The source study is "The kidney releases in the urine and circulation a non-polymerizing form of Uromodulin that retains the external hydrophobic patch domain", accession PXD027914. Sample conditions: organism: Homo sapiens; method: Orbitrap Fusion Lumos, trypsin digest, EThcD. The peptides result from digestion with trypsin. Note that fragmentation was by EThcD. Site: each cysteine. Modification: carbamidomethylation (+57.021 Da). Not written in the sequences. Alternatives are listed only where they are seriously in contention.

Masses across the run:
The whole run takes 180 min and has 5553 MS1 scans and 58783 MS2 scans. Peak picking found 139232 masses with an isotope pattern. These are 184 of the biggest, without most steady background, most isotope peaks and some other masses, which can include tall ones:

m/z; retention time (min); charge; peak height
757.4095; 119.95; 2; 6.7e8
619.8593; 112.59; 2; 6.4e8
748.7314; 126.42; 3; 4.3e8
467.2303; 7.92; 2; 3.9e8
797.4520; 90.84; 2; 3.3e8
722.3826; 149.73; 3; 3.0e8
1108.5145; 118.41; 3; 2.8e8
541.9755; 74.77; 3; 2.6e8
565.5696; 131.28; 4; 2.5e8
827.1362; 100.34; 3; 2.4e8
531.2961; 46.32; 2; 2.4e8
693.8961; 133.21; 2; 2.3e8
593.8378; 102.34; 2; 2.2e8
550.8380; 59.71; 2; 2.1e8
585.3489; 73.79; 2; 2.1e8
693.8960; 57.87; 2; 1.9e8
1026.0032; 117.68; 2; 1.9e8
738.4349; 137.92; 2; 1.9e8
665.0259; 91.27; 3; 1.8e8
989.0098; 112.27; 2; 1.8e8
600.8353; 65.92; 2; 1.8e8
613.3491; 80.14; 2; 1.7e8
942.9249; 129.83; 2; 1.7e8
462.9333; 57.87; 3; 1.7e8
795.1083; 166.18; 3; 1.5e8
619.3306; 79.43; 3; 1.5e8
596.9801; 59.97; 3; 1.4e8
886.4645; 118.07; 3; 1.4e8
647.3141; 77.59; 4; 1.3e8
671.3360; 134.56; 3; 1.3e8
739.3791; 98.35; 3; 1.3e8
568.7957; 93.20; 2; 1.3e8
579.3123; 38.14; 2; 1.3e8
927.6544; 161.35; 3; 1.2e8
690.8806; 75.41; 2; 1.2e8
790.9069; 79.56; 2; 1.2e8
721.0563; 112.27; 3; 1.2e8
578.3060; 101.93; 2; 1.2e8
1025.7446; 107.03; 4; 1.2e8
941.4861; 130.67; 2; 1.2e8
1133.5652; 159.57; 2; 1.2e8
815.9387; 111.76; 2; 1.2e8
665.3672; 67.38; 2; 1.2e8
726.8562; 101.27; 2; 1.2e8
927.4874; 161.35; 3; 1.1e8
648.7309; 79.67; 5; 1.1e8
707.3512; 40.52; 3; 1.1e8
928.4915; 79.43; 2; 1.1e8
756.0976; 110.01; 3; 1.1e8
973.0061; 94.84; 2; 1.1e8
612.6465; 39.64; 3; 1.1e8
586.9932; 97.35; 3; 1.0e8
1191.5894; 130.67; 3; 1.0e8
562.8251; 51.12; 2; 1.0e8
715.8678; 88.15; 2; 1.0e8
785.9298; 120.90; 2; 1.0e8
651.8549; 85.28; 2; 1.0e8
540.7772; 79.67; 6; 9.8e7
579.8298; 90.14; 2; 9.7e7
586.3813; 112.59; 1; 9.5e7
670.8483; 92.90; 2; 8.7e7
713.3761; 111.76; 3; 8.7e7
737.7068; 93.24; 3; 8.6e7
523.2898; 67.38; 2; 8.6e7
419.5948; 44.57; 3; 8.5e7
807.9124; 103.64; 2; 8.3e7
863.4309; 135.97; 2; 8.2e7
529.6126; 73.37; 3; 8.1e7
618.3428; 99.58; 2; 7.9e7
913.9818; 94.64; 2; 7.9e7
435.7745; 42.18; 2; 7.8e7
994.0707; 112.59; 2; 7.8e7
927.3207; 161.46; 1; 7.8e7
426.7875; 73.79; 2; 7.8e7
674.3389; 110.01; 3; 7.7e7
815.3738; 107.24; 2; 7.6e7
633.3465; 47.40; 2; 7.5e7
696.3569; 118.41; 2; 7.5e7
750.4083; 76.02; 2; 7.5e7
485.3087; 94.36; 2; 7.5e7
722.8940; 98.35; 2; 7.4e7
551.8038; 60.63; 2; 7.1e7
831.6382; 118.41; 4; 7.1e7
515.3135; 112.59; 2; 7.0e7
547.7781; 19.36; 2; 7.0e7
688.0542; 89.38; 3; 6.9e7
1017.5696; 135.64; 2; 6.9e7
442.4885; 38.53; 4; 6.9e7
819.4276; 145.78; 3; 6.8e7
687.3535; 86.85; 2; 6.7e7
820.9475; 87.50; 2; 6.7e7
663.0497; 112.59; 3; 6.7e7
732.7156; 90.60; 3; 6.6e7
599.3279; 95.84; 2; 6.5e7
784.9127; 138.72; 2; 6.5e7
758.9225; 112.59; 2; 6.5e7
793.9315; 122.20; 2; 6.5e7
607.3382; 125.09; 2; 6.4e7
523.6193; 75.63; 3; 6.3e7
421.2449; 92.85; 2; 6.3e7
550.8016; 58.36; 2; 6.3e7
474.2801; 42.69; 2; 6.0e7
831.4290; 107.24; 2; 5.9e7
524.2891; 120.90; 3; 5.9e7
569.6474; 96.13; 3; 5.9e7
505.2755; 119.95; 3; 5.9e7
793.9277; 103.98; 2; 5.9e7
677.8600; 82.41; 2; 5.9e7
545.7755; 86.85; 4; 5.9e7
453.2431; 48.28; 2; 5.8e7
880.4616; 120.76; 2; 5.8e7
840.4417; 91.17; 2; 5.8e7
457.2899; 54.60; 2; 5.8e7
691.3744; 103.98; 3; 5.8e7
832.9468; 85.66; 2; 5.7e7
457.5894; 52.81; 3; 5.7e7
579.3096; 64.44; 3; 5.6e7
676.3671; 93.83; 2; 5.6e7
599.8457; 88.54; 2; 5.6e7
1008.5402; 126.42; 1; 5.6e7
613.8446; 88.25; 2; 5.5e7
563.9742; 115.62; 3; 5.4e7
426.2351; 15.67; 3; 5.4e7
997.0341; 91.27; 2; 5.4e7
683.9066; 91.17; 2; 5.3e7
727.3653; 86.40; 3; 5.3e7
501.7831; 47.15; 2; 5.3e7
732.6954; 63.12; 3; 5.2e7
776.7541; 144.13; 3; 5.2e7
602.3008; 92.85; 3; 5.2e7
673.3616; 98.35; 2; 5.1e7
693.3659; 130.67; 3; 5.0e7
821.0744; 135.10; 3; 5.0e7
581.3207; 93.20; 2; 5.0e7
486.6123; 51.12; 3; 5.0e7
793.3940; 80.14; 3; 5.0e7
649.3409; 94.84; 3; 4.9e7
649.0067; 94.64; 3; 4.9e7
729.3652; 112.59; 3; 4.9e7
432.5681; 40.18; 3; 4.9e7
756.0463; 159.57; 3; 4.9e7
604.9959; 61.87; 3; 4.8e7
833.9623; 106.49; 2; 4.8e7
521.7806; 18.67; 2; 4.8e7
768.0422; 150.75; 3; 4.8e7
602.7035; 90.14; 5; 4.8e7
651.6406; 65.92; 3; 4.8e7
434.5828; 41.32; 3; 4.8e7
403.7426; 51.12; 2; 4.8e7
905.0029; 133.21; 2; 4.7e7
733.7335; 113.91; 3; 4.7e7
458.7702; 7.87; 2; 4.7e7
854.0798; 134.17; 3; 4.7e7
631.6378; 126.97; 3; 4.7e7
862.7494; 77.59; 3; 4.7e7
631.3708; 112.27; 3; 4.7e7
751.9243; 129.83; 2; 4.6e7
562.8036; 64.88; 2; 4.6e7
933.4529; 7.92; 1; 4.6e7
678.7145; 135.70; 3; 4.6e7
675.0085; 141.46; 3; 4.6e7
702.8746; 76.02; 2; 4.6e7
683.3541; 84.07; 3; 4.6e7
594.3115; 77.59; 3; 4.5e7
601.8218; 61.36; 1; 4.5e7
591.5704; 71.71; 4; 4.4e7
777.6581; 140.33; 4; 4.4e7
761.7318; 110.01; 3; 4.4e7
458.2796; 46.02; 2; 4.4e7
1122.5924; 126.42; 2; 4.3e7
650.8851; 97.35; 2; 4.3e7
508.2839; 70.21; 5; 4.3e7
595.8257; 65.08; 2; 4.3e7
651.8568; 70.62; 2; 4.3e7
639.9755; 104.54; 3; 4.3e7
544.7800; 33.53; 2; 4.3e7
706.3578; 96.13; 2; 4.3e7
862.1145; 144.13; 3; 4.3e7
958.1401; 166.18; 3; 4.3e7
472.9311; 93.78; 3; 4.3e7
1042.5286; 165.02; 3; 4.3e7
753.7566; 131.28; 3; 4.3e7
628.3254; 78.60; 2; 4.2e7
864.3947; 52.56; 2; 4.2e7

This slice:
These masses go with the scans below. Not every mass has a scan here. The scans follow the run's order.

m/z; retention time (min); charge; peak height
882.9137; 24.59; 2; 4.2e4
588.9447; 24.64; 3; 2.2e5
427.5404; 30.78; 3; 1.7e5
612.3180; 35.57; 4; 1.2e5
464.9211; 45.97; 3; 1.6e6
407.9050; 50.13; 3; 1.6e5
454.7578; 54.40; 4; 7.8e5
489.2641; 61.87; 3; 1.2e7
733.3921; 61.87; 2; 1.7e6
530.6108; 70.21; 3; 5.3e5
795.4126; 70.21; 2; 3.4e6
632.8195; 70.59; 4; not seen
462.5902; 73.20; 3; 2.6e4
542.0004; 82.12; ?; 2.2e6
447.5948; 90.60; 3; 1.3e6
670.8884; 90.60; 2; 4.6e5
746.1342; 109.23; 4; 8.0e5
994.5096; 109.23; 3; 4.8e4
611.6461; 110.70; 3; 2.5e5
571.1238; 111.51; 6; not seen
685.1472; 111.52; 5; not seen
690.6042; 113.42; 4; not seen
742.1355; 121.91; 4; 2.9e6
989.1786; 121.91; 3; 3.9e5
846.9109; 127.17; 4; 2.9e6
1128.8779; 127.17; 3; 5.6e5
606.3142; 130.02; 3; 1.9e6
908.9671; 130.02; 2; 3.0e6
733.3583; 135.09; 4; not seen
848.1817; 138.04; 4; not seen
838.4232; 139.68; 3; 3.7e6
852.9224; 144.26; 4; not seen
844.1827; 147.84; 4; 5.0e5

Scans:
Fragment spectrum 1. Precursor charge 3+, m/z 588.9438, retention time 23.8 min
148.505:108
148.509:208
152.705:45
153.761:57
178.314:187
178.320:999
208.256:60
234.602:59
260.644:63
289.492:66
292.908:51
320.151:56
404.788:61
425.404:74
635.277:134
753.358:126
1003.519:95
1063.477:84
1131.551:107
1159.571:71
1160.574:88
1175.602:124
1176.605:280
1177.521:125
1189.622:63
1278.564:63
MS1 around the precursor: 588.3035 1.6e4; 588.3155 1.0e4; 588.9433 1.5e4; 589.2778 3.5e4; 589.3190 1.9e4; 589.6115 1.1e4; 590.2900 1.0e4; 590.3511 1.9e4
Leading candidate: GGENPYEGNKNTLTDR - 0.90
Peak annotations:
| m/z | ion |
|---|---|
| 635.28 | c6 |
| 753.36 | z13^2 |
| 1003.52 | z9+H |
| 1063.48 | c10 |
| 1131.55 | z10 |
| 1177.52 | c11 |
| 1278.56 | c12 |

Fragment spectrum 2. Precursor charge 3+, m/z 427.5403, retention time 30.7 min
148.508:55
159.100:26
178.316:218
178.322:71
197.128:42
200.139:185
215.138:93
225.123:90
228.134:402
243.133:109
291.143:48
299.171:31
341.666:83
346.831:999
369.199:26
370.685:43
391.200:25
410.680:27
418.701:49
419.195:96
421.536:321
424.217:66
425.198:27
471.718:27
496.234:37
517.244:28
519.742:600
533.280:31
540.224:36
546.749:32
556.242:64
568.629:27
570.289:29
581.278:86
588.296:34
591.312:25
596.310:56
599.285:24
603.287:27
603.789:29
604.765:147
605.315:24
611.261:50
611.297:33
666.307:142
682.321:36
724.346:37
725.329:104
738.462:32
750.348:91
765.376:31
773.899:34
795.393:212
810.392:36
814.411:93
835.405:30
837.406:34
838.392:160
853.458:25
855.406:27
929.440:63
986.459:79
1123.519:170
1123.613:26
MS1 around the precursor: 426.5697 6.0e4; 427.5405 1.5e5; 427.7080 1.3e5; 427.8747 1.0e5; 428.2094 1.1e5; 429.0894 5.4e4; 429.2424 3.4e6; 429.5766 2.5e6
Leading candidate: ELPCVTPDGHR - 0.99
Peak annotations:
| m/z | ion |
|---|---|
| 159.10 | z1 |
| 215.14 | a2 |
| 225.12 | b2-H2O |
| 243.13 | b2 |
| 291.14 | y5^2 |
| 341.67 | y6^2 |
| 346.83 | y9^3 |
| 369.20 | y3 |
| 391.20 | y7^2 |
| 421.54 | prec-H2O^3 |
| 517.24 | c4 |
| 519.74 | y9^2 |
| 581.28 | y5 |
| 599.29 | b5 |
| 666.31 | z6 |
| 682.32 | y6 |
| 765.38 | z7 |
| 814.41 | c7 |
| 929.44 | c8 |
| 986.46 | c9 |
| 1123.52 | c10 |

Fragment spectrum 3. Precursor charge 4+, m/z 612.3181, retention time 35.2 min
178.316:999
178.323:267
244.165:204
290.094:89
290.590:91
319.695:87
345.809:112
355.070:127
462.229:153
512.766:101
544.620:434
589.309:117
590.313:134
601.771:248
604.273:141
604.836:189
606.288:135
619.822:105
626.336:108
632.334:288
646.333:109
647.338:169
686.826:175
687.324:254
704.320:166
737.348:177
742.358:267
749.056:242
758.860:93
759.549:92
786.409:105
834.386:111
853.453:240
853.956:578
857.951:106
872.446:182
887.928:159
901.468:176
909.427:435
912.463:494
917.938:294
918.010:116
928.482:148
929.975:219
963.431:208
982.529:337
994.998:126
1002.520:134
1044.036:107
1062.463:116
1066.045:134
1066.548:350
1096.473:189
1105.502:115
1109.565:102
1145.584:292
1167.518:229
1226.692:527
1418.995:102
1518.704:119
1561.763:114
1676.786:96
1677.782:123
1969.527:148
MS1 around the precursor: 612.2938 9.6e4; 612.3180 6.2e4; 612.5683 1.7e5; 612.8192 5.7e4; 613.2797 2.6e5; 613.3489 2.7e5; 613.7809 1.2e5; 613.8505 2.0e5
Leading candidate: no reliable match

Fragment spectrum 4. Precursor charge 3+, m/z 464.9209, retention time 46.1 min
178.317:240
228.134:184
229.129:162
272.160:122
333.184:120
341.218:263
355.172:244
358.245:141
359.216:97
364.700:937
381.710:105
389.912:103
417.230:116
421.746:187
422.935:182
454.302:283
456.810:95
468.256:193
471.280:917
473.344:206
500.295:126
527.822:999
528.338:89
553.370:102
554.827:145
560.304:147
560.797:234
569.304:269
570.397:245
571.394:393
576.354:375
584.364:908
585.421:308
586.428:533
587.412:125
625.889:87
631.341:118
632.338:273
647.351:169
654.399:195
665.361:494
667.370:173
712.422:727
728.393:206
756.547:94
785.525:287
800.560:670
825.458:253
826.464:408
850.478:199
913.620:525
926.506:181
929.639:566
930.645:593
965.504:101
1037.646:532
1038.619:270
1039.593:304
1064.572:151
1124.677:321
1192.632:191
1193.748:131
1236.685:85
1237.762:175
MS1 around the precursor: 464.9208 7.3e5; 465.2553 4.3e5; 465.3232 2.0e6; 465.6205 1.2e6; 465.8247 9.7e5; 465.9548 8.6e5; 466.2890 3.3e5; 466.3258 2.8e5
Leading candidate: AEHLTLPADVQAK - 0.99
Peak annotations:
| m/z | ion |
|---|---|
| 333.18 | b6^2 |
| 355.17 | c3 |
| 364.70 | y7^2 |
| 381.71 | b7^2 |
| 417.23 | b8^2 |
| 468.26 | c4 |
| 560.30 | y5 |
| 569.30 | c5 |
| 631.34 | y6 |
| 632.34 | c12^2 |
| 647.35 | b6-H2O |
| 665.36 | b6 |
| 728.39 | y7 |
| 825.46 | z8 |
| 826.46 | z8+H |
| 850.48 | c8 |
| 926.51 | z9 |
| 965.50 | c9 |
| 1039.59 | z10 |
| 1064.57 | c10 |
| 1192.63 | c11 |
Further peaks fit a co-eluting peptide: AGVLIVNKPQSLR, charge 3, m/z 465.62; its peaks: b3 228.13, b4 341.22, b5 454.30, b6 553.37

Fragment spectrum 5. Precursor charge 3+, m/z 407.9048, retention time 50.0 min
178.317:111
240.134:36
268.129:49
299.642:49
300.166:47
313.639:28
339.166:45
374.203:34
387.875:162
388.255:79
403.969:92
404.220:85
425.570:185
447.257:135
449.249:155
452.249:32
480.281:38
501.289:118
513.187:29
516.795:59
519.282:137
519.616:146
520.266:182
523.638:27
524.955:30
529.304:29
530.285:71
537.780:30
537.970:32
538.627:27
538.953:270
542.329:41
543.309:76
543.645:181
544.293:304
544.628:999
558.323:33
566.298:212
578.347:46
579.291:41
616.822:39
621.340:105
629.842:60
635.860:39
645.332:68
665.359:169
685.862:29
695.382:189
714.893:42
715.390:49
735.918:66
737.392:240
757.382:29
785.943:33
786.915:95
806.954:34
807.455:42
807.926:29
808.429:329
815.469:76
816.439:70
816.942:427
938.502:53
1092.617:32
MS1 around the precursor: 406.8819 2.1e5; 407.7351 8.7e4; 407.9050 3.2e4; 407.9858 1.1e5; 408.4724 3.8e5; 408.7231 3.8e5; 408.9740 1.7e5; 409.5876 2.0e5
Leading candidate: FFGQVLPSAKK - 0.60; or none of these - 0.40
Peak annotations:
| m/z | ion |
|---|---|
| 529.30 | b10-H2O^2 |
| 579.29 | b5 |
| 1092.62 | c10 |

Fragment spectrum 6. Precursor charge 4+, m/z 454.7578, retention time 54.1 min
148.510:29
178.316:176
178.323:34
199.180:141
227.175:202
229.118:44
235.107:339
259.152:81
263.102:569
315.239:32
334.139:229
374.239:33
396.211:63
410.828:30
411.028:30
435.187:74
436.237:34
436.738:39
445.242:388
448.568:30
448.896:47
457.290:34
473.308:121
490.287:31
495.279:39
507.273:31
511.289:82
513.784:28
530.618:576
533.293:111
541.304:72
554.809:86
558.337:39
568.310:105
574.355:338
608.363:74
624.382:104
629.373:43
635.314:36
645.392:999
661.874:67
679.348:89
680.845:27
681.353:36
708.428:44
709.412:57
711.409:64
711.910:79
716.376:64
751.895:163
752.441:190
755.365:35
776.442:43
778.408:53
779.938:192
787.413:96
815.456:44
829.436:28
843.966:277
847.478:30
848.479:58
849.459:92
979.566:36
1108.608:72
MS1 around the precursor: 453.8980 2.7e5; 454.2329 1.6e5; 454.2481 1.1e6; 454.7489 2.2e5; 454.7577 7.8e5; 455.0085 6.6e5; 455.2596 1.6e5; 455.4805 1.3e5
Leading candidate: IIAATHQNLETLVHAGK - 0.99
Peak annotations:
| m/z | ion |
|---|---|
| 199.18 | a2 |
| 227.18 | b2 |
| 259.15 | z3 |
| 315.24 | c3 |
| 396.21 | z4 |
| 490.29 | c9^2 |
| 495.28 | z5 |
| 530.62 | y15^3 |
| 533.29 | z10^2 |
| 541.30 | y10^2 |
| 554.81 | c10^2 |
| 568.31 | y16^3 |
| 608.36 | z6 |
| 624.38 | y6 |
| 661.87 | c12^2 |
| 709.41 | z7 |
| 711.41 | c13^2 |
| 711.91 | c13^2 isotope |
| 716.38 | z13^2 |
| 751.90 | z14^2 |
| 752.44 | c7 |
| 779.94 | c14^2 |
| 787.41 | z15^2 |
| 815.46 | c15^2 |
| 843.97 | c16^2 |
| 849.46 | b8 |
| 979.57 | c9 |
| 1108.61 | c10 |

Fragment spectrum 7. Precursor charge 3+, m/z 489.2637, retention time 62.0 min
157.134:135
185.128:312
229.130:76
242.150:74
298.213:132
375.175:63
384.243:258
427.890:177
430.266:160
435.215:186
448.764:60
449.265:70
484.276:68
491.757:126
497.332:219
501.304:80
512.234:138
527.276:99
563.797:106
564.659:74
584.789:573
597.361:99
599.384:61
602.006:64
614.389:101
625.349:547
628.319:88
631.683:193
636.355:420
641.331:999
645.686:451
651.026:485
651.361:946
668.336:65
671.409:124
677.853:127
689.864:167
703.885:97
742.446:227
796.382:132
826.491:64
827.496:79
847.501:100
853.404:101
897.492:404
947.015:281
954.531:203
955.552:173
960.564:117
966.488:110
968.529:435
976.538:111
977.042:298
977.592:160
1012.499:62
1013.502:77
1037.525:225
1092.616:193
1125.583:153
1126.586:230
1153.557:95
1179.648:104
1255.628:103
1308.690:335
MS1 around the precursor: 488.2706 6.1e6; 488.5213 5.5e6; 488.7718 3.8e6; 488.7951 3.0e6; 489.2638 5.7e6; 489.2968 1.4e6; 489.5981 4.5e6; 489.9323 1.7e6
Leading candidate: ALIDALGANVHSER - 0.99
Peak annotations:
| m/z | ion |
|---|---|
| 157.13 | a2 |
| 185.13 | b2 |
| 242.15 | internal-ALG |
| 298.21 | b3 |
| 375.18 | z3 |
| 427.89 | y12^3 |
| 430.27 | c4 |
| 435.22 | y8^2 |
| 484.28 | b5 |
| 491.76 | y9^2 |
| 501.30 | c5 |
| 512.23 | z4 |
| 527.28 | y10^2 |
| 584.79 | y11^2 |
| 597.36 | b6 |
| 614.39 | c6 |
| 641.33 | y12^2 |
| 671.41 | c7 |
| 689.86 | z13^2 |
| 742.45 | c8 |
| 796.38 | z7 |
| 853.40 | z8 |
| 955.55 | c10 |
| 966.49 | z9 |
| 1037.53 | z10 |
| 1092.62 | c11 |
| 1153.56 | z11+H |
| 1179.65 | c12 |
| 1308.69 | c13 |

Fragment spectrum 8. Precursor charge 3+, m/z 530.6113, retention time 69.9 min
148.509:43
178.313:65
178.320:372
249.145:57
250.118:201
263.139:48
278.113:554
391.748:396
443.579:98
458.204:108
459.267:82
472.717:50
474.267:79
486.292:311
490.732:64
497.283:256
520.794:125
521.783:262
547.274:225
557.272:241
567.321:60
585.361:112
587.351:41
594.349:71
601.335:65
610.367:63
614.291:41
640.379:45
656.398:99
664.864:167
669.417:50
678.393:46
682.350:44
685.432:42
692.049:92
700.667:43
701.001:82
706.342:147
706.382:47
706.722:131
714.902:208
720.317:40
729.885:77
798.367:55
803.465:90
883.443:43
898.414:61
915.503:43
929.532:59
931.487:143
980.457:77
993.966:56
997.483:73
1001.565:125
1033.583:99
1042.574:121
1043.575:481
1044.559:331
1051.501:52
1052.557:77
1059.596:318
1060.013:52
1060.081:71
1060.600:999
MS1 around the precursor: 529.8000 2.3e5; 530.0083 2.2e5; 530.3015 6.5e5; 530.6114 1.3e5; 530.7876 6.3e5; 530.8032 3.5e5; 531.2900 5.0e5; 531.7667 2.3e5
Leading candidate: YSATVETEVIPQPR - 0.90
Peak annotations:
| m/z | ion |
|---|---|
| 249.15 | y4^2 |
| 497.28 | y4 |
| 594.35 | z5 |
| 610.37 | y5 |
| 898.41 | c8 |
| 980.46 | b9 |
| 997.48 | c9 |
| 1052.56 | z9 |

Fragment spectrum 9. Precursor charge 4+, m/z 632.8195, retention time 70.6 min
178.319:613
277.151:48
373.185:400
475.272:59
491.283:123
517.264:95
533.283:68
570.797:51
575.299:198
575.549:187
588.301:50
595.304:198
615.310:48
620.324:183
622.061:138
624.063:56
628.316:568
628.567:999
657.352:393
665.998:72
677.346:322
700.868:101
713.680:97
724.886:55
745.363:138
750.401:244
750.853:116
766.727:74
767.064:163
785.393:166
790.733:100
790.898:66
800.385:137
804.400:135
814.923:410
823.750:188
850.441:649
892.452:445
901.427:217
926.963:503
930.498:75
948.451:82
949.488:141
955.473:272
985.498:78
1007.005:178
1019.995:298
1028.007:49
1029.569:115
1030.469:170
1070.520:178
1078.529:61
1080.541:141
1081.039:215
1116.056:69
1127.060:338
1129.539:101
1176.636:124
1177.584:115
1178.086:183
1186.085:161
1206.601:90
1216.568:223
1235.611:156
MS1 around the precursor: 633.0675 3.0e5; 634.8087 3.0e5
Leading candidate: TGTLTEGRPVFHSVEATPDFNPR - 0.99
Peak annotations:
| m/z | ion |
|---|---|
| 277.15 | c3 |
| 373.19 | y6^2 |
| 491.28 | c5 |
| 517.26 | z4 |
| 533.28 | y4 |
| 595.30 | b17^3 |
| 620.32 | c6 |
| 628.32 | prec-H2O^4 |
| 628.57 | prec-NH3^4 |
| 657.35 | c12^2 |
| 666.00 | b19^3 |
| 677.35 | c7 |
| 700.87 | c13^2 |
| 745.36 | y6 |
| 750.40 | c14^2 |
| 750.85 | z13^2 |
| 790.73 | y21^3 |
| 800.39 | z14^2 |
| 804.40 | z22^3 |
| 814.92 | c15^2 |
| 850.44 | c16^2 |
| 892.45 | b17^2 |
| 901.43 | z8 |
| 926.96 | z16^2 |
| 930.50 | c9 |
| 949.49 | c18^2 |
| 955.47 | z17^2 |
| 1007.01 | c19^2 |
| 1020.00 | z18^2 |
| 1028.01 | y18^2 |
| 1029.57 | c10 |
| 1030.47 | z9 |
| 1070.52 | z19^2 |
| 1078.53 | y19^2 |
| 1080.54 | c20^2 |
| 1081.04 | c20^2 isotope |
| 1127.06 | z20^2 |
| 1129.54 | z10 |
| 1176.64 | c11 |
| 1177.58 | b22^2 |
| 1178.09 | b22^2 isotope |
| 1186.09 | c22^2 |
| 1216.57 | z11 |

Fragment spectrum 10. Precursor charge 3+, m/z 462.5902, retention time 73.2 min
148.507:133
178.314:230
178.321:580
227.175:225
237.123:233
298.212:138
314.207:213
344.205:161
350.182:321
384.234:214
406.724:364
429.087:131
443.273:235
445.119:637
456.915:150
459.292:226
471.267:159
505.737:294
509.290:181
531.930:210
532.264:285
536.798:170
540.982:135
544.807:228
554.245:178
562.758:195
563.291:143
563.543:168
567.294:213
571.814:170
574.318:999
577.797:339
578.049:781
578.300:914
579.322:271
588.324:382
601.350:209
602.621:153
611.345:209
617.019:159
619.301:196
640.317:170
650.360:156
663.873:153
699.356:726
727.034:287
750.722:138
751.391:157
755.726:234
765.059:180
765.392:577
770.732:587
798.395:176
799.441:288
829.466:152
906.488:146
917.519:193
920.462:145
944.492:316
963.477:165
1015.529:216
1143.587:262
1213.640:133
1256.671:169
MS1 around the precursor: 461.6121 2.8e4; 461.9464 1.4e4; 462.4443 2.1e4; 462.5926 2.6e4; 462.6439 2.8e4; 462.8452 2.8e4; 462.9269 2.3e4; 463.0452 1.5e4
Leading candidate: RLWDQIDAQIK - 0.99
Peak annotations:
| m/z | ion |
|---|---|
| 344.21 | y6^2 |
| 350.18 | b5^2 |
| 406.72 | b6^2 |
| 443.27 | z4 |
| 456.92 | prec-NH3^3 |
| 459.29 | y4 |
| 574.32 | y5 |
| 588.32 | c4 |
| 699.36 | b5 |
| 799.44 | z7 |
| 829.47 | c6 |
| 944.49 | c7 |
| 1015.53 | c8 |
| 1143.59 | c9 |
| 1213.64 | z10 |
| 1256.67 | c10 |

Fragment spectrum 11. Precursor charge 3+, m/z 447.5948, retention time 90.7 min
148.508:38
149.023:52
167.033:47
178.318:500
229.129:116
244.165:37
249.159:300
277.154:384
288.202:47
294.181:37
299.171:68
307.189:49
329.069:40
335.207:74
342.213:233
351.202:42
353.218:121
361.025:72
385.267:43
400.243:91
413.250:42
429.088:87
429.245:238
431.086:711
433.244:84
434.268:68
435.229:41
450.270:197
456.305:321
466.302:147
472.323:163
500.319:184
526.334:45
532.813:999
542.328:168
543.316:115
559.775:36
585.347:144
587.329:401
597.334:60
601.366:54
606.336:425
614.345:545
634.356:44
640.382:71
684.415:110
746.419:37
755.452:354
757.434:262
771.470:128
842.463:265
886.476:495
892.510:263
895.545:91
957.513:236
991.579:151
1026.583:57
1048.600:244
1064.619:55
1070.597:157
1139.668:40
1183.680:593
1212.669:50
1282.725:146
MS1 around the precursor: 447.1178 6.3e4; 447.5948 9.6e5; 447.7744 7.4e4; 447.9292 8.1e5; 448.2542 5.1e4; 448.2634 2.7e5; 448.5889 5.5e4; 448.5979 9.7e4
Leading candidate: IYGVHAVEALLR - 0.99
Peak annotations:
| m/z | ion |
|---|---|
| 249.16 | a2 |
| 277.15 | b2 |
| 288.20 | y2 |
| 294.18 | c2 |
| 351.20 | c3 |
| 385.27 | z3 |
| 433.24 | b4 |
| 435.23 | b8^2 |
| 450.27 | c4 |
| 456.31 | z4 |
| 472.32 | y4 |
| 532.81 | y10^2 |
| 585.35 | z5 |
| 587.33 | c5 |
| 601.37 | y5 |
| 606.34 | z11^2 |
| 614.35 | y11^2 |
| 684.42 | z6 |
| 755.45 | z7 |
| 757.43 | c7 |
| 771.47 | y7 |
| 886.48 | c8 |
| 892.51 | z8 |
| 957.51 | c9 |
| 991.58 | z9 |
| 1048.60 | z10 |
| 1064.62 | y10 |
| 1070.60 | c10 |
| 1183.68 | c11 |
| 1212.67 | z11+H |

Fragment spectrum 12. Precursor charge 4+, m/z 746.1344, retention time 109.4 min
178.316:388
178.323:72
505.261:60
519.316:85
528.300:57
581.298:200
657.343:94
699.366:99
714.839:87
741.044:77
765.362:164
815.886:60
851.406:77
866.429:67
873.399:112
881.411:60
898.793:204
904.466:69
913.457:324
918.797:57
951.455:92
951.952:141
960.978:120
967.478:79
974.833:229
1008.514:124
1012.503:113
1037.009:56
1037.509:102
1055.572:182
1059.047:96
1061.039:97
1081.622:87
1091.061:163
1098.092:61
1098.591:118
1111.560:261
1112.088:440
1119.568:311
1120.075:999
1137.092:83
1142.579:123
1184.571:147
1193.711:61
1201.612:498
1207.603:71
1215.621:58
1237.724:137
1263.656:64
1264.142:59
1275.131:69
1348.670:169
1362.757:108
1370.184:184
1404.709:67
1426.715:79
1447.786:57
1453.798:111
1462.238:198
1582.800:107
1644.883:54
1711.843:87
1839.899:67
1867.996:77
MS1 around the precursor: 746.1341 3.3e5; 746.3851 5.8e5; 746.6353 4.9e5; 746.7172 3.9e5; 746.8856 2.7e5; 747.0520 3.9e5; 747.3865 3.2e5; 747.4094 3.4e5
Leading candidate: VQDPLEIVGLRDTTVTTCTGVEM(ox)FRK - 0.99
Peak annotations:
| m/z | ion |
|---|---|
| 581.30 | z4 |
| 699.37 | c6 |
| 714.84 | z12^2 |
| 765.36 | z13^2 |
| 815.89 | z14^2 |
| 866.43 | z7 |
| 873.40 | z15^2 |
| 881.41 | y15^2 |
| 913.46 | z24^3 |
| 918.80 | y24^3 |
| 951.46 | z16^2 |
| 951.95 | z16^2 isotope |
| 967.48 | z8 |
| 1008.51 | c18^2 |
| 1059.05 | c19^2 |
| 1081.62 | c10 |
| 1119.57 | b21-H2O^2 |
| 1120.08 | b21-NH3^2 |
| 1137.09 | c21^2 |
| 1142.58 | z20^2 |
| 1201.61 | c22^2 |
| 1237.72 | c11 |
| 1275.13 | c23^2 |
| 1348.67 | c24^2 |
| 1426.72 | c25^2 |
| 1453.80 | c13 |

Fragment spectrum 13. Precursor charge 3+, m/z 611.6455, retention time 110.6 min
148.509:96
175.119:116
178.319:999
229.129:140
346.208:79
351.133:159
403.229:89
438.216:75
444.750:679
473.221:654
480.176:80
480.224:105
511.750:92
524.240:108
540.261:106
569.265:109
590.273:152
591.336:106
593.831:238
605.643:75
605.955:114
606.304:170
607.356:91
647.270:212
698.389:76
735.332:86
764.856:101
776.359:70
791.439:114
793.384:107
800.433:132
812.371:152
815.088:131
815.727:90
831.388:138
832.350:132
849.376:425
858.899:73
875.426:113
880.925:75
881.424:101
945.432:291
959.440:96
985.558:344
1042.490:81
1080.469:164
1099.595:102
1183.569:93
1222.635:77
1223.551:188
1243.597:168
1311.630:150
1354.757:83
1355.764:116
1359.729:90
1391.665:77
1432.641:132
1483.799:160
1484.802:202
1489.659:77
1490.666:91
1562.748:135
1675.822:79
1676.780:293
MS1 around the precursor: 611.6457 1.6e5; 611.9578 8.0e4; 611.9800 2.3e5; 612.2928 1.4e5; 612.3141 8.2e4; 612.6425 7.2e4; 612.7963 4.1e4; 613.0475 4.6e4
Leading candidate: GM(ox)EEAIANLPPSFATLR - 0.99
Peak annotations:
| m/z | ion |
|---|---|
| 175.12 | y1 |
| 351.13 | c3 |
| 444.75 | y8^2 |
| 480.18 | c4 |
| 591.34 | z5 |
| 593.83 | y11^2 |
| 605.64 | prec-H2O^3 |
| 607.36 | y5 |
| 647.27 | b6 |
| 735.33 | c7 |
| 791.44 | y7 |
| 832.35 | b8 |
| 849.38 | c8 |
| 945.43 | b9 |
| 985.56 | z9 |
| 1042.49 | b10 |
| 1099.60 | z10 |
| 1243.60 | c12 |
| 1354.76 | z13 |
| 1355.76 | z13+H |
| 1483.80 | z14 |
| 1484.80 | z14+H |
| 1562.75 | c15 |
| 1675.82 | c16 |
Further peaks fit a co-eluting peptide: TAGVGDFQVFGSQYAMR, charge 3, m/z 611.96; its peaks: y4 540.26, b8 776.36, y7 812.37, b9 875.43, y8 959.44

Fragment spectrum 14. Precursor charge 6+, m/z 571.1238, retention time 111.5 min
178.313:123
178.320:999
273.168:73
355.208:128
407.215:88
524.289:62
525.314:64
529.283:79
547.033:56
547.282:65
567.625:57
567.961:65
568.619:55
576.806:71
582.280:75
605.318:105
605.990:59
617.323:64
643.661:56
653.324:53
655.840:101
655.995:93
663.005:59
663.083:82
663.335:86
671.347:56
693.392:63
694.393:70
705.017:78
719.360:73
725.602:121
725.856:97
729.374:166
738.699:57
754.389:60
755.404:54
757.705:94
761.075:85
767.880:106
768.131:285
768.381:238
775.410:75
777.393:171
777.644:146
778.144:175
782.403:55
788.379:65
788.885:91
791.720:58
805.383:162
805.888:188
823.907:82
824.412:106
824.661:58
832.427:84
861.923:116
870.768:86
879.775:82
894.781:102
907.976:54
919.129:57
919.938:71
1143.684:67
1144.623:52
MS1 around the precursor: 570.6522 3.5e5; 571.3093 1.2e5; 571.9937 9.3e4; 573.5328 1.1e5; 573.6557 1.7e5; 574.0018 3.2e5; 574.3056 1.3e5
Leading candidate: ISHLGYSYITGTFKDLDGKFSFDAAKPEDAK - 0.99
Peak annotations:
| m/z | ion |
|---|---|
| 355.21 | c3 |
| 407.22 | z8^2 |
| 525.31 | c5 |
| 529.28 | c14^3 |
| 567.63 | c15^3 |
| 567.96 | c15^3 isotope |
| 576.81 | c10^2 |
| 605.32 | c11^2 |
| 643.66 | c17^3 |
| 655.84 | c12^2 |
| 656.00 | z18^3 |
| 671.35 | b6 |
| 705.02 | z19^3 |
| 719.36 | z13^2 |
| 729.37 | c13^2 |
| 738.70 | z20^3 |
| 754.39 | c20^3 |
| 757.71 | z21^3 |
| 775.41 | c7 |
| 805.38 | z15^2 |
| 805.89 | z15^2 isotope |
| 832.43 | c22^3 |
| 861.92 | z16^2 |
| 870.77 | c23^3 |

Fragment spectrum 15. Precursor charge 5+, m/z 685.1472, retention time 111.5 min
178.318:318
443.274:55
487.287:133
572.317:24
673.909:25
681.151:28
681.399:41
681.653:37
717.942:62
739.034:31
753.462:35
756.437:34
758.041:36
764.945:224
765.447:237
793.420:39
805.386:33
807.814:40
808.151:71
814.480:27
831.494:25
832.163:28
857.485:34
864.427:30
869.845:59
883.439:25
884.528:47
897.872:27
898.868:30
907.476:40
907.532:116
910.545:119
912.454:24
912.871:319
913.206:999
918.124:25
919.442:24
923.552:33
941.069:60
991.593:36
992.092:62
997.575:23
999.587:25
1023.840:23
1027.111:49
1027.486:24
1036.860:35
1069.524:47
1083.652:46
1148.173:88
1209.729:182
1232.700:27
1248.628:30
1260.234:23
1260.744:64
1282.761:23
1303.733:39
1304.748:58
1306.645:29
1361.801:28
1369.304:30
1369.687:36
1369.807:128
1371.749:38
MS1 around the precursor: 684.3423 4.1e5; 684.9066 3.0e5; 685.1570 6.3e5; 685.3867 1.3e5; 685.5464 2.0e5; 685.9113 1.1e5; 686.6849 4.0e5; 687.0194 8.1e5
Leading candidate: ISHLGYSYITGTFKDLDGKFSFDAAKPEDAK - 0.60; or none of these - 0.40
Peak annotations:
| m/z | ion |
|---|---|
| 793.42 | c14^2 |
| 805.39 | z15^2 |
| 883.44 | z24^3 |
| 907.48 | c16^2 |
| 912.45 | b25^3 |
| 918.12 | c25^3 |
| 919.44 | z17^2 |

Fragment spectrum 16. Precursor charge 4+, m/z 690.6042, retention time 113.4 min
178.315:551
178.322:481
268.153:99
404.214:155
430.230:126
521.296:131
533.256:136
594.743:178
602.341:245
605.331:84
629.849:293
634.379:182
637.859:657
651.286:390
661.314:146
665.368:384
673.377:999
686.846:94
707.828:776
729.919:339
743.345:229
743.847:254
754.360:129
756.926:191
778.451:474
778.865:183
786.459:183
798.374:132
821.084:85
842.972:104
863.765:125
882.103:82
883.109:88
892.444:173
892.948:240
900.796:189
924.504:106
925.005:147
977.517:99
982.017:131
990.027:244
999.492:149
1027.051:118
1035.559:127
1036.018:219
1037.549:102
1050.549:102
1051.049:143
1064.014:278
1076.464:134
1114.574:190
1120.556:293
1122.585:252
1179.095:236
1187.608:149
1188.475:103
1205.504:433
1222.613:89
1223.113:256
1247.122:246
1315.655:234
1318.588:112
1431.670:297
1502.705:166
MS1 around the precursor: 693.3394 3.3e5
Leading candidate: VAESEAGHDYELIAAPLDVELVPGHK - 0.99
Peak annotations:
| m/z | ion |
|---|---|
| 268.15 | z2 |
| 404.21 | c4 |
| 521.30 | z5 |
| 533.26 | c5 |
| 594.74 | b11^2 |
| 602.34 | y11^2 |
| 629.85 | z12^2 |
| 634.38 | z6 |
| 637.86 | y12^2 |
| 651.29 | b12^2 |
| 661.31 | c7 |
| 665.37 | z13^2 |
| 673.38 | y13^2 |
| 707.83 | b13^2 |
| 729.92 | y14^2 |
| 743.35 | b14^2 |
| 743.85 | b14^2 isotope |
| 778.45 | z15^2 |
| 778.87 | b15^2 |
| 786.46 | y15^2 |
| 798.37 | c8 |
| 842.97 | z16^2 |
| 863.77 | y24^3 |
| 882.10 | z25^3 |
| 892.44 | c17^2 |
| 892.95 | c17^2 isotope |
| 924.50 | z17^2 |
| 925.01 | z17^2 isotope |
| 977.52 | z9 |
| 982.02 | z18^2 |
| 990.03 | y18^2 |
| 999.49 | c19^2 |
| 1050.55 | z19^2 |
| 1051.05 | z19^2 isotope |
| 1064.01 | c20^2 |
| 1076.46 | c10 |
| 1114.57 | z21^2 |
| 1120.56 | c21^2 |
| 1122.59 | y21^2 |
| 1179.10 | z22^2 |
| 1188.48 | b11 |
| 1205.50 | c11 |
| 1222.61 | z23^2 |
| 1247.12 | c24^2 |
| 1315.66 | c25^2 |
| 1318.59 | c12 |
| 1431.67 | c13 |
| 1502.71 | c14 |

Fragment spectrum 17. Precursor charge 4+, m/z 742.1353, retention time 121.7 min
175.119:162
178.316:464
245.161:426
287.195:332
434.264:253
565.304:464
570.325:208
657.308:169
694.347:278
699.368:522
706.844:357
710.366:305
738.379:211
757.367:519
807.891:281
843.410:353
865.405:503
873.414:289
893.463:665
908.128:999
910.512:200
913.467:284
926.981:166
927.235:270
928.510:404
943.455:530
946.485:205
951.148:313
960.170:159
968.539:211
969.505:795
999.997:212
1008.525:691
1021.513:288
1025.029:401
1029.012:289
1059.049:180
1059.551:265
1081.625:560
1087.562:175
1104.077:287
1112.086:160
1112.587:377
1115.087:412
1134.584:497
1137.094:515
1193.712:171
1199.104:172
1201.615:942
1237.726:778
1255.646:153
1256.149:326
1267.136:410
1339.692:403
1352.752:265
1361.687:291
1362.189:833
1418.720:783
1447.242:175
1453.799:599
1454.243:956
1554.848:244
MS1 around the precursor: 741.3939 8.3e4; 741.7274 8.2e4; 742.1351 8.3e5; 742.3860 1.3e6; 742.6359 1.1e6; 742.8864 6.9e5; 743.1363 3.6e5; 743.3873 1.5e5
Against scan 12, this peptide measures about 16.00 Da lighter. Shared peaks include that scan's c6, c10, c11, c13, c18^2, c19^2, c21^2 and c22^2. Moved by the same mass, divided by the ion's charge: scan 12's c23^2 to 1267.14, c25^2 to 1418.72, y15^2 to 873.41, y24^3 to 913.47, z4 to 565.30.
Leading candidate: VQDPLEIVGLRDTTVTTCTGVEMFRK - 0.99
Peak annotations:
| m/z | ion |
|---|---|
| 245.16 | c2 |
| 287.20 | z2 |
| 434.26 | z3 |
| 565.30 | z4 |
| 570.33 | c5 |
| 657.31 | z11^2 |
| 694.35 | z5 |
| 699.37 | c6 |
| 706.84 | z12^2 |
| 710.37 | y5 |
| 757.37 | z13^2 |
| 807.89 | z14^2 |
| 865.41 | z15^2 |
| 873.41 | y15^2 |
| 908.13 | z24^3 |
| 910.51 | c8-H |
| 913.47 | y24^3 |
| 928.51 | c17^2 |
| 943.46 | z16^2 |
| 968.54 | c9 |
| 1008.53 | c18^2 |
| 1059.05 | c19^2 |
| 1059.55 | c19^2 isotope |
| 1081.63 | c10 |
| 1087.56 | c20^2 |
| 1134.58 | z20^2 |
| 1137.09 | c21^2 |
| 1199.10 | z21^2 |
| 1201.62 | c22^2 |
| 1237.73 | c11 |
| 1255.65 | z22^2 |
| 1256.15 | z22^2 isotope |
| 1267.14 | c23^2 |
| 1352.75 | c12 |
| 1361.69 | z24^2 |
| 1362.19 | z24^2 isotope |
| 1418.72 | c25^2 |
| 1453.80 | c13 |
| 1554.85 | c14 |

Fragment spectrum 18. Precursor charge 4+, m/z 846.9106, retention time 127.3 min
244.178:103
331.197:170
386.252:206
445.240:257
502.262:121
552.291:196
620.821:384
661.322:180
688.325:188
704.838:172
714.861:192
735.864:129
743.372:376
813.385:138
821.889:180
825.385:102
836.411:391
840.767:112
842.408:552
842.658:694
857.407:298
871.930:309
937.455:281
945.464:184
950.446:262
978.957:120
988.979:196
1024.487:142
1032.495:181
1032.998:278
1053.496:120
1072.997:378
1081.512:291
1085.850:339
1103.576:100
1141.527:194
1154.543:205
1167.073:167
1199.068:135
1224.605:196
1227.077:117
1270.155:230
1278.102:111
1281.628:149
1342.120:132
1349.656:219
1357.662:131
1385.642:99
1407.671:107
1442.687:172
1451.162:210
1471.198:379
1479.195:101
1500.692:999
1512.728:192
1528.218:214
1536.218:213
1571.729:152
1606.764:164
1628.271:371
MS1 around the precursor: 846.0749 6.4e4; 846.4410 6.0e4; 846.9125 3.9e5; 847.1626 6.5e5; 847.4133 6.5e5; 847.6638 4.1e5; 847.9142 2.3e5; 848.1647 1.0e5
Leading candidate: AIENGADHIDTAISSFAWGTSHPGTESMVAALK - 0.99
Peak annotations:
| m/z | ion |
|---|---|
| 244.18 | z2 |
| 331.20 | c3 |
| 386.25 | z4 |
| 445.24 | c4 |
| 502.26 | c5 |
| 552.29 | y11^2 |
| 620.82 | y12^2 |
| 661.32 | b13^2 |
| 688.33 | c7 |
| 704.84 | b14^2 |
| 714.86 | y14^2 |
| 743.37 | y15^2 |
| 821.89 | b16^2 |
| 825.39 | c8 |
| 836.41 | y16^2 |
| 842.41 | prec-H2O^4 |
| 842.66 | prec-NH3^4 |
| 857.41 | b17^2 |
| 871.93 | y17^2 |
| 937.46 | z18^2 |
| 945.46 | y18^2 |
| 950.45 | b18^2 |
| 978.96 | b19^2 |
| 988.98 | y19^2 |
| 1024.49 | z20^2 |
| 1032.50 | y20^2 |
| 1033.00 | y20^2 isotope |
| 1053.50 | c10 |
| 1073.00 | b21^2 |
| 1081.51 | c21^2 |
| 1085.85 | c32^3 |
| 1103.58 | y11 |
| 1141.53 | b22^2 |
| 1154.54 | c11 |
| 1167.07 | z23^2 |
| 1224.61 | z12 |
| 1227.08 | c24^2 |
| 1342.12 | c26^2 |
| 1349.66 | z26^2 |
| 1357.66 | y26^2 |
| 1385.64 | c27^2 |
| 1442.69 | z28^2 |
| 1451.16 | c28^2 |
| 1471.20 | z29^2 |
| 1479.20 | y29^2 |
| 1500.69 | c29^2 |
| 1512.73 | c15 |
| 1528.22 | z30^2 |
| 1536.22 | y30^2 |
| 1571.73 | c31^2 |
| 1628.27 | c32^2 |

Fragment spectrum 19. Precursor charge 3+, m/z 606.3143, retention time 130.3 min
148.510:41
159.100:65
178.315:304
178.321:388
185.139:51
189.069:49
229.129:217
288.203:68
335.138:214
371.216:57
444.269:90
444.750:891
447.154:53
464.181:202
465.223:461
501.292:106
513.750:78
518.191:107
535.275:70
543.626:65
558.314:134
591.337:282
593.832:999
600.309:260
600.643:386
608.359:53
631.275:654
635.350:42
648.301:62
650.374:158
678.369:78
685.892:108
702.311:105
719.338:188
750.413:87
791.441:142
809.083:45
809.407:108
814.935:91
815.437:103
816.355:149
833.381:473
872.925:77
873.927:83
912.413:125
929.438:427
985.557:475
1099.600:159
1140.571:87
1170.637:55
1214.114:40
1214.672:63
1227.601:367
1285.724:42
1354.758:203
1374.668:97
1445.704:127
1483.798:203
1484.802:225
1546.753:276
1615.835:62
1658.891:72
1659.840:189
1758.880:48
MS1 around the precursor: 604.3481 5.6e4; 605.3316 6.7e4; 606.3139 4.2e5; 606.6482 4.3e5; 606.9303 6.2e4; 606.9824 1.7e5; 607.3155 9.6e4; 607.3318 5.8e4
Compared with scan 13, the neutral mass is about 15.99 Da lighter. Shared peaks include scan 13's y7, y8^2, y11^2, z5, z9, z10, z13 and z14. Shifted by that mass: that scan's b6 to 631.28, b8 to 816.36, b9 to 929.44, c3 to 335.14, c4 to 464.18.
Leading candidate: GMEEAIANLPPSFATLR - 0.99
Peak annotations:
| m/z | ion |
|---|---|
| 159.10 | z1 |
| 189.07 | b2 |
| 288.20 | y2 |
| 335.14 | c3 |
| 444.27 | z4 |
| 444.75 | y8^2 |
| 447.15 | b4 |
| 464.18 | c4 |
| 501.29 | y9^2 |
| 518.19 | b5 |
| 543.63 | y15^3 |
| 558.31 | y10^2 |
| 591.34 | z5 |
| 593.83 | y11^2 |
| 600.31 | prec-H2O^3 |
| 600.64 | prec-NH3^3 |
| 631.28 | b6 |
| 648.30 | c6 |
| 650.37 | y12^2 |
| 678.37 | z6 |
| 685.89 | y13^2 |
| 702.31 | b7 |
| 719.34 | c7 |
| 750.41 | y14^2 |
| 791.44 | y7 |
| 814.94 | y15^2 |
| 815.44 | y15^2 isotope |
| 816.36 | b8 |
| 833.38 | c8 |
| 912.41 | b9-NH3 |
| 929.44 | b9 |
| 985.56 | z9 |
| 1099.60 | z10 |
| 1140.57 | c11 |
| 1170.64 | z11 |
| 1227.60 | c12 |
| 1354.76 | z13 |
| 1374.67 | c13 |
| 1445.70 | c14 |
| 1483.80 | z14 |
| 1484.80 | z14+H |
| 1546.75 | c15 |
| 1659.84 | c16 |

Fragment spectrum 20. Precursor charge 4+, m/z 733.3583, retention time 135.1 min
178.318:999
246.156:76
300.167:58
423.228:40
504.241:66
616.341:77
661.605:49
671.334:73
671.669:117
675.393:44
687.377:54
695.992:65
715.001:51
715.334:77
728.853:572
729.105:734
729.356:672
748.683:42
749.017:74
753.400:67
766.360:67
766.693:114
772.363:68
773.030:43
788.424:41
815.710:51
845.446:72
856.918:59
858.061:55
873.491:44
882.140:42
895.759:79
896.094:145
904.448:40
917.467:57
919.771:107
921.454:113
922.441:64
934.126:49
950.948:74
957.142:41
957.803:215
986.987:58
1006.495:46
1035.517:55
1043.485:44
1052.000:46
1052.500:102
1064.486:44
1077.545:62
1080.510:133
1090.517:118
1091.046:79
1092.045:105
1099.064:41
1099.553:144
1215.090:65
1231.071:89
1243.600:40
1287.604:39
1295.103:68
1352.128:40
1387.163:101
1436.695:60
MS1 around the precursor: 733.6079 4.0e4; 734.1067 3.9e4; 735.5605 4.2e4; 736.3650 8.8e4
Leading candidate: DDAKGDPFINESHVVAFGWGTAEQLAR - 0.90
Peak annotations:
| m/z | ion |
|---|---|
| 246.16 | y2 |
| 423.23 | y8^2 |
| 504.24 | c5 |
| 616.34 | y5 |
| 687.38 | y6 |
| 695.99 | b19^3 |
| 715.00 | b20^3 |
| 715.33 | b20^3 isotope |
| 728.85 | prec-H2O^4 |
| 729.11 | prec-NH3^4 |
| 729.36 | prec-NH3^4 isotope |
| 748.68 | b21^3 |
| 749.02 | b21^3 isotope |
| 772.36 | b22^3 |
| 788.42 | y7 |
| 845.45 | y8 |
| 856.92 | c16^2 |
| 858.06 | b24^3 |
| 895.76 | b25^3 |
| 896.09 | b25^3 isotope |
| 921.45 | z17^2 |
| 1043.49 | b19^2 |
| 1052.00 | c19^2 |
| 1052.50 | c19^2 isotope |
| 1080.51 | c20^2 |
| 1090.52 | c10 |
| 1231.07 | c23^2 |
| 1295.10 | c24^2 |
| 1387.16 | c26^2 |

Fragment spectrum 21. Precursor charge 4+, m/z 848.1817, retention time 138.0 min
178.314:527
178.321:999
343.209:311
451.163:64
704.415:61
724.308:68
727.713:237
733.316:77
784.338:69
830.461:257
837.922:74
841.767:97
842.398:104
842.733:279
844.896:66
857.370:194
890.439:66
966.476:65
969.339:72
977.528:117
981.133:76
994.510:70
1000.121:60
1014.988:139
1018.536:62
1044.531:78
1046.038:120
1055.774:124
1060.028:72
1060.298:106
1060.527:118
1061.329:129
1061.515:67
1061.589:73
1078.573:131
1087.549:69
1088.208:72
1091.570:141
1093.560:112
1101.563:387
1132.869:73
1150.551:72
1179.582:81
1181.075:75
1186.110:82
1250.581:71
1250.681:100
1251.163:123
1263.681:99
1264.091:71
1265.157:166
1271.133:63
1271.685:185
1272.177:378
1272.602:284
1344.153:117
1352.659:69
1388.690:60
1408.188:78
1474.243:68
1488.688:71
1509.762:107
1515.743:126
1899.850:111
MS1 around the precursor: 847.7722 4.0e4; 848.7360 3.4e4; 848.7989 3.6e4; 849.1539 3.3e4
Leading candidate: VPFVPFFLEGVGGHPELM(ox)QADGLHPAVAAQDK - 0.60; or none of these - 0.40
Peak annotations:
| m/z | ion |
|---|---|
| 704.42 | c6 |
| 1087.55 | c31^3 |
| 1093.56 | c20^2 |
| 1179.58 | c22^2 |
| 1271.69 | b12-H2O |
| 1344.15 | z26^2 |
| 1388.69 | c26^2 |
| 1474.24 | y28^2 |
| 1515.74 | z29^2 |

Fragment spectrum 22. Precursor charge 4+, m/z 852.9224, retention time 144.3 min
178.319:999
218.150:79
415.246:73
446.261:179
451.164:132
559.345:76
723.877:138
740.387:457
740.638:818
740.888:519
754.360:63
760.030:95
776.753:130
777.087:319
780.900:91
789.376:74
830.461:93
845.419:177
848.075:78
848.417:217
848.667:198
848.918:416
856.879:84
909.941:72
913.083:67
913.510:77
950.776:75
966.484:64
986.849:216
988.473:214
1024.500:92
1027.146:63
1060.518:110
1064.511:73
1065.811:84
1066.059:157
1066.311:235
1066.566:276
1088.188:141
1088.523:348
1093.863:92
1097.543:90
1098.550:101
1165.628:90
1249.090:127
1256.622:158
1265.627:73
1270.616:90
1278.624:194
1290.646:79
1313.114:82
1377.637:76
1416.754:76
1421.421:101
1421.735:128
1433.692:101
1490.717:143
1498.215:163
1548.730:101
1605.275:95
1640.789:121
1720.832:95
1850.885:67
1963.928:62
Leading candidate: FLHEIYNEIGGRNEELDTFSDQEILDLAK - 0.99
Peak annotations:
| m/z | ion |
|---|---|
| 218.15 | y2 |
| 415.25 | c3 |
| 446.26 | y4 |
| 559.35 | y5 |
| 723.88 | c12^2 |
| 760.03 | b19^3 |
| 780.90 | c13^2 |
| 845.42 | c14^2 |
| 848.42 | prec-H2O^4 |
| 848.67 | prec-NH3^4 |
| 848.92 | prec-NH3^4 isotope |
| 909.94 | c15^2 |
| 913.08 | b23^3 |
| 913.51 | z8 |
| 950.78 | b24^3 |
| 966.48 | c16^2 |
| 988.47 | b25^3 |
| 1060.52 | z18^2 |
| 1064.51 | b27^3 |
| 1088.19 | b28^3 |
| 1088.52 | y19-NH3^2 |
| 1093.86 | c28^3 |
| 1249.09 | c21^2 |
| 1290.65 | c11 |
| 1313.11 | c22^2 |
| 1377.64 | c23^2 |
| 1433.69 | z25^2 |
| 1490.72 | c25^2 |
| 1498.22 | z26^2 |
| 1720.83 | z15 |
| 1850.89 | z16+H |
| 1963.93 | z17 |

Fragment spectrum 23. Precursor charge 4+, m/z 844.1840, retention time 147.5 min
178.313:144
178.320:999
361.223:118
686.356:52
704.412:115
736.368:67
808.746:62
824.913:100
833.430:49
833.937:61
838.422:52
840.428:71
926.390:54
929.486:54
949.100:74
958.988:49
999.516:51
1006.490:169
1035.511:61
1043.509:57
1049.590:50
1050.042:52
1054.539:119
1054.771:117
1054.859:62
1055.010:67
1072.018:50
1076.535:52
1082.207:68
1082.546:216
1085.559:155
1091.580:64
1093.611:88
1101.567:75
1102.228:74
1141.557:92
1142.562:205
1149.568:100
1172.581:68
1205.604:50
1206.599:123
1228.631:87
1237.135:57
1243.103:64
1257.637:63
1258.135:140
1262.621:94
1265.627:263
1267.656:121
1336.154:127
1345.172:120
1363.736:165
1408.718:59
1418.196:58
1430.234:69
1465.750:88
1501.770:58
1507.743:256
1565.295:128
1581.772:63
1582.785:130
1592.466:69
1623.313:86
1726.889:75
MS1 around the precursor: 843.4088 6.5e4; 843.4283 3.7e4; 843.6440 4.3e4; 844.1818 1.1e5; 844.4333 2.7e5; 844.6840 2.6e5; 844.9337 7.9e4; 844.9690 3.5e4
Leading candidate: VPFVPFFLEGVGGHPELMQADGLHPAVAAQDK - 0.90
Peak annotations:
| m/z | ion |
|---|---|
| 361.22 | c3 |
| 686.36 | z7 |
| 704.41 | c6 |
| 824.91 | z16^2 |
| 1006.49 | z19^2 |
| 1050.04 | c19^2 |
| 1076.54 | b31^3 |
| 1082.21 | c31^3 |
| 1082.55 | c31^3 isotope |
| 1085.56 | c20^2 |
| 1091.58 | z11+H |
| 1093.61 | c9 |
| 1141.56 | z23^2 |
| 1149.57 | y23^2 |
| 1205.60 | z12 |
| 1262.62 | z25^2 |
| 1336.15 | z26^2 |
| 1345.17 | c25^2 |
| 1363.74 | c13 |
| 1430.23 | c27^2 |
| 1465.75 | c28^2 |
| 1507.74 | z29^2 |
| 1565.30 | c30^2 |
| 1726.89 | c16 |

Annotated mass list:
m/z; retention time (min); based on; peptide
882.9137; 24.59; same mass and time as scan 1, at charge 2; GGENPYEGNKNTLTDR
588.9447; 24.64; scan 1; GGENPYEGNKNTLTDR
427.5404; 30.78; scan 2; ELPCVTPDGHR
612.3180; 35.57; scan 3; unlabelled
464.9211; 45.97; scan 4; AEHLTLPADVQAK
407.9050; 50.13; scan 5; FFGQVLPSAKK (uncertain)
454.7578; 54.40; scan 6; IIAATHQNLETLVHAGK
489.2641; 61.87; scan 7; ALIDALGANVHSER
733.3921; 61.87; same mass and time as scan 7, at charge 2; ALIDALGANVHSER
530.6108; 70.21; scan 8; YSATVETEVIPQPR
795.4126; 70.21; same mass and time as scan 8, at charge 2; YSATVETEVIPQPR
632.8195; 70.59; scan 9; TGTLTEGRPVFHSVEATPDFNPR
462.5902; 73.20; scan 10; RLWDQIDAQIK
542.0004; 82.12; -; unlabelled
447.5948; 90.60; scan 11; IYGVHAVEALLR
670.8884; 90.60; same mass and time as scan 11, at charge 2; IYGVHAVEALLR
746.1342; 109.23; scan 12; VQDPLEIVGLRDTTVTTCTGVEM(ox)FRK
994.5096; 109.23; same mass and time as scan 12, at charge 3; VQDPLEIVGLRDTTVTTCTGVEM(ox)FRK
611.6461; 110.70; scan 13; GM(ox)EEAIANLPPSFATLR
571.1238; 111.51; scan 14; ISHLGYSYITGTFKDLDGKFSFDAAKPEDAK
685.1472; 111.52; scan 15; ISHLGYSYITGTFKDLDGKFSFDAAKPEDAK (uncertain)
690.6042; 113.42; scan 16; VAESEAGHDYELIAAPLDVELVPGHK
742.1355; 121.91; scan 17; VQDPLEIVGLRDTTVTTCTGVEMFRK
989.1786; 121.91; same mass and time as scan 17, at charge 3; VQDPLEIVGLRDTTVTTCTGVEMFRK
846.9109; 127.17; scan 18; AIENGADHIDTAISSFAWGTSHPGTESMVAALK
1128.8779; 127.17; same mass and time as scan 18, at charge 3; AIENGADHIDTAISSFAWGTSHPGTESMVAALK
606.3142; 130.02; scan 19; GMEEAIANLPPSFATLR
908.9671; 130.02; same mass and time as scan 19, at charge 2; GMEEAIANLPPSFATLR
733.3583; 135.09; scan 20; DDAKGDPFINESHVVAFGWGTAEQLAR
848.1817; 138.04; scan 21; VPFVPFFLEGVGGHPELM(ox)QADGLHPAVAAQDK (uncertain)
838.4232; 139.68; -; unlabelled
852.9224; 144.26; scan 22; FLHEIYNEIGGRNEELDTFSDQEILDLAK
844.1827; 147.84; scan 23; VPFVPFFLEGVGGHPELMQADGLHPAVAAQDK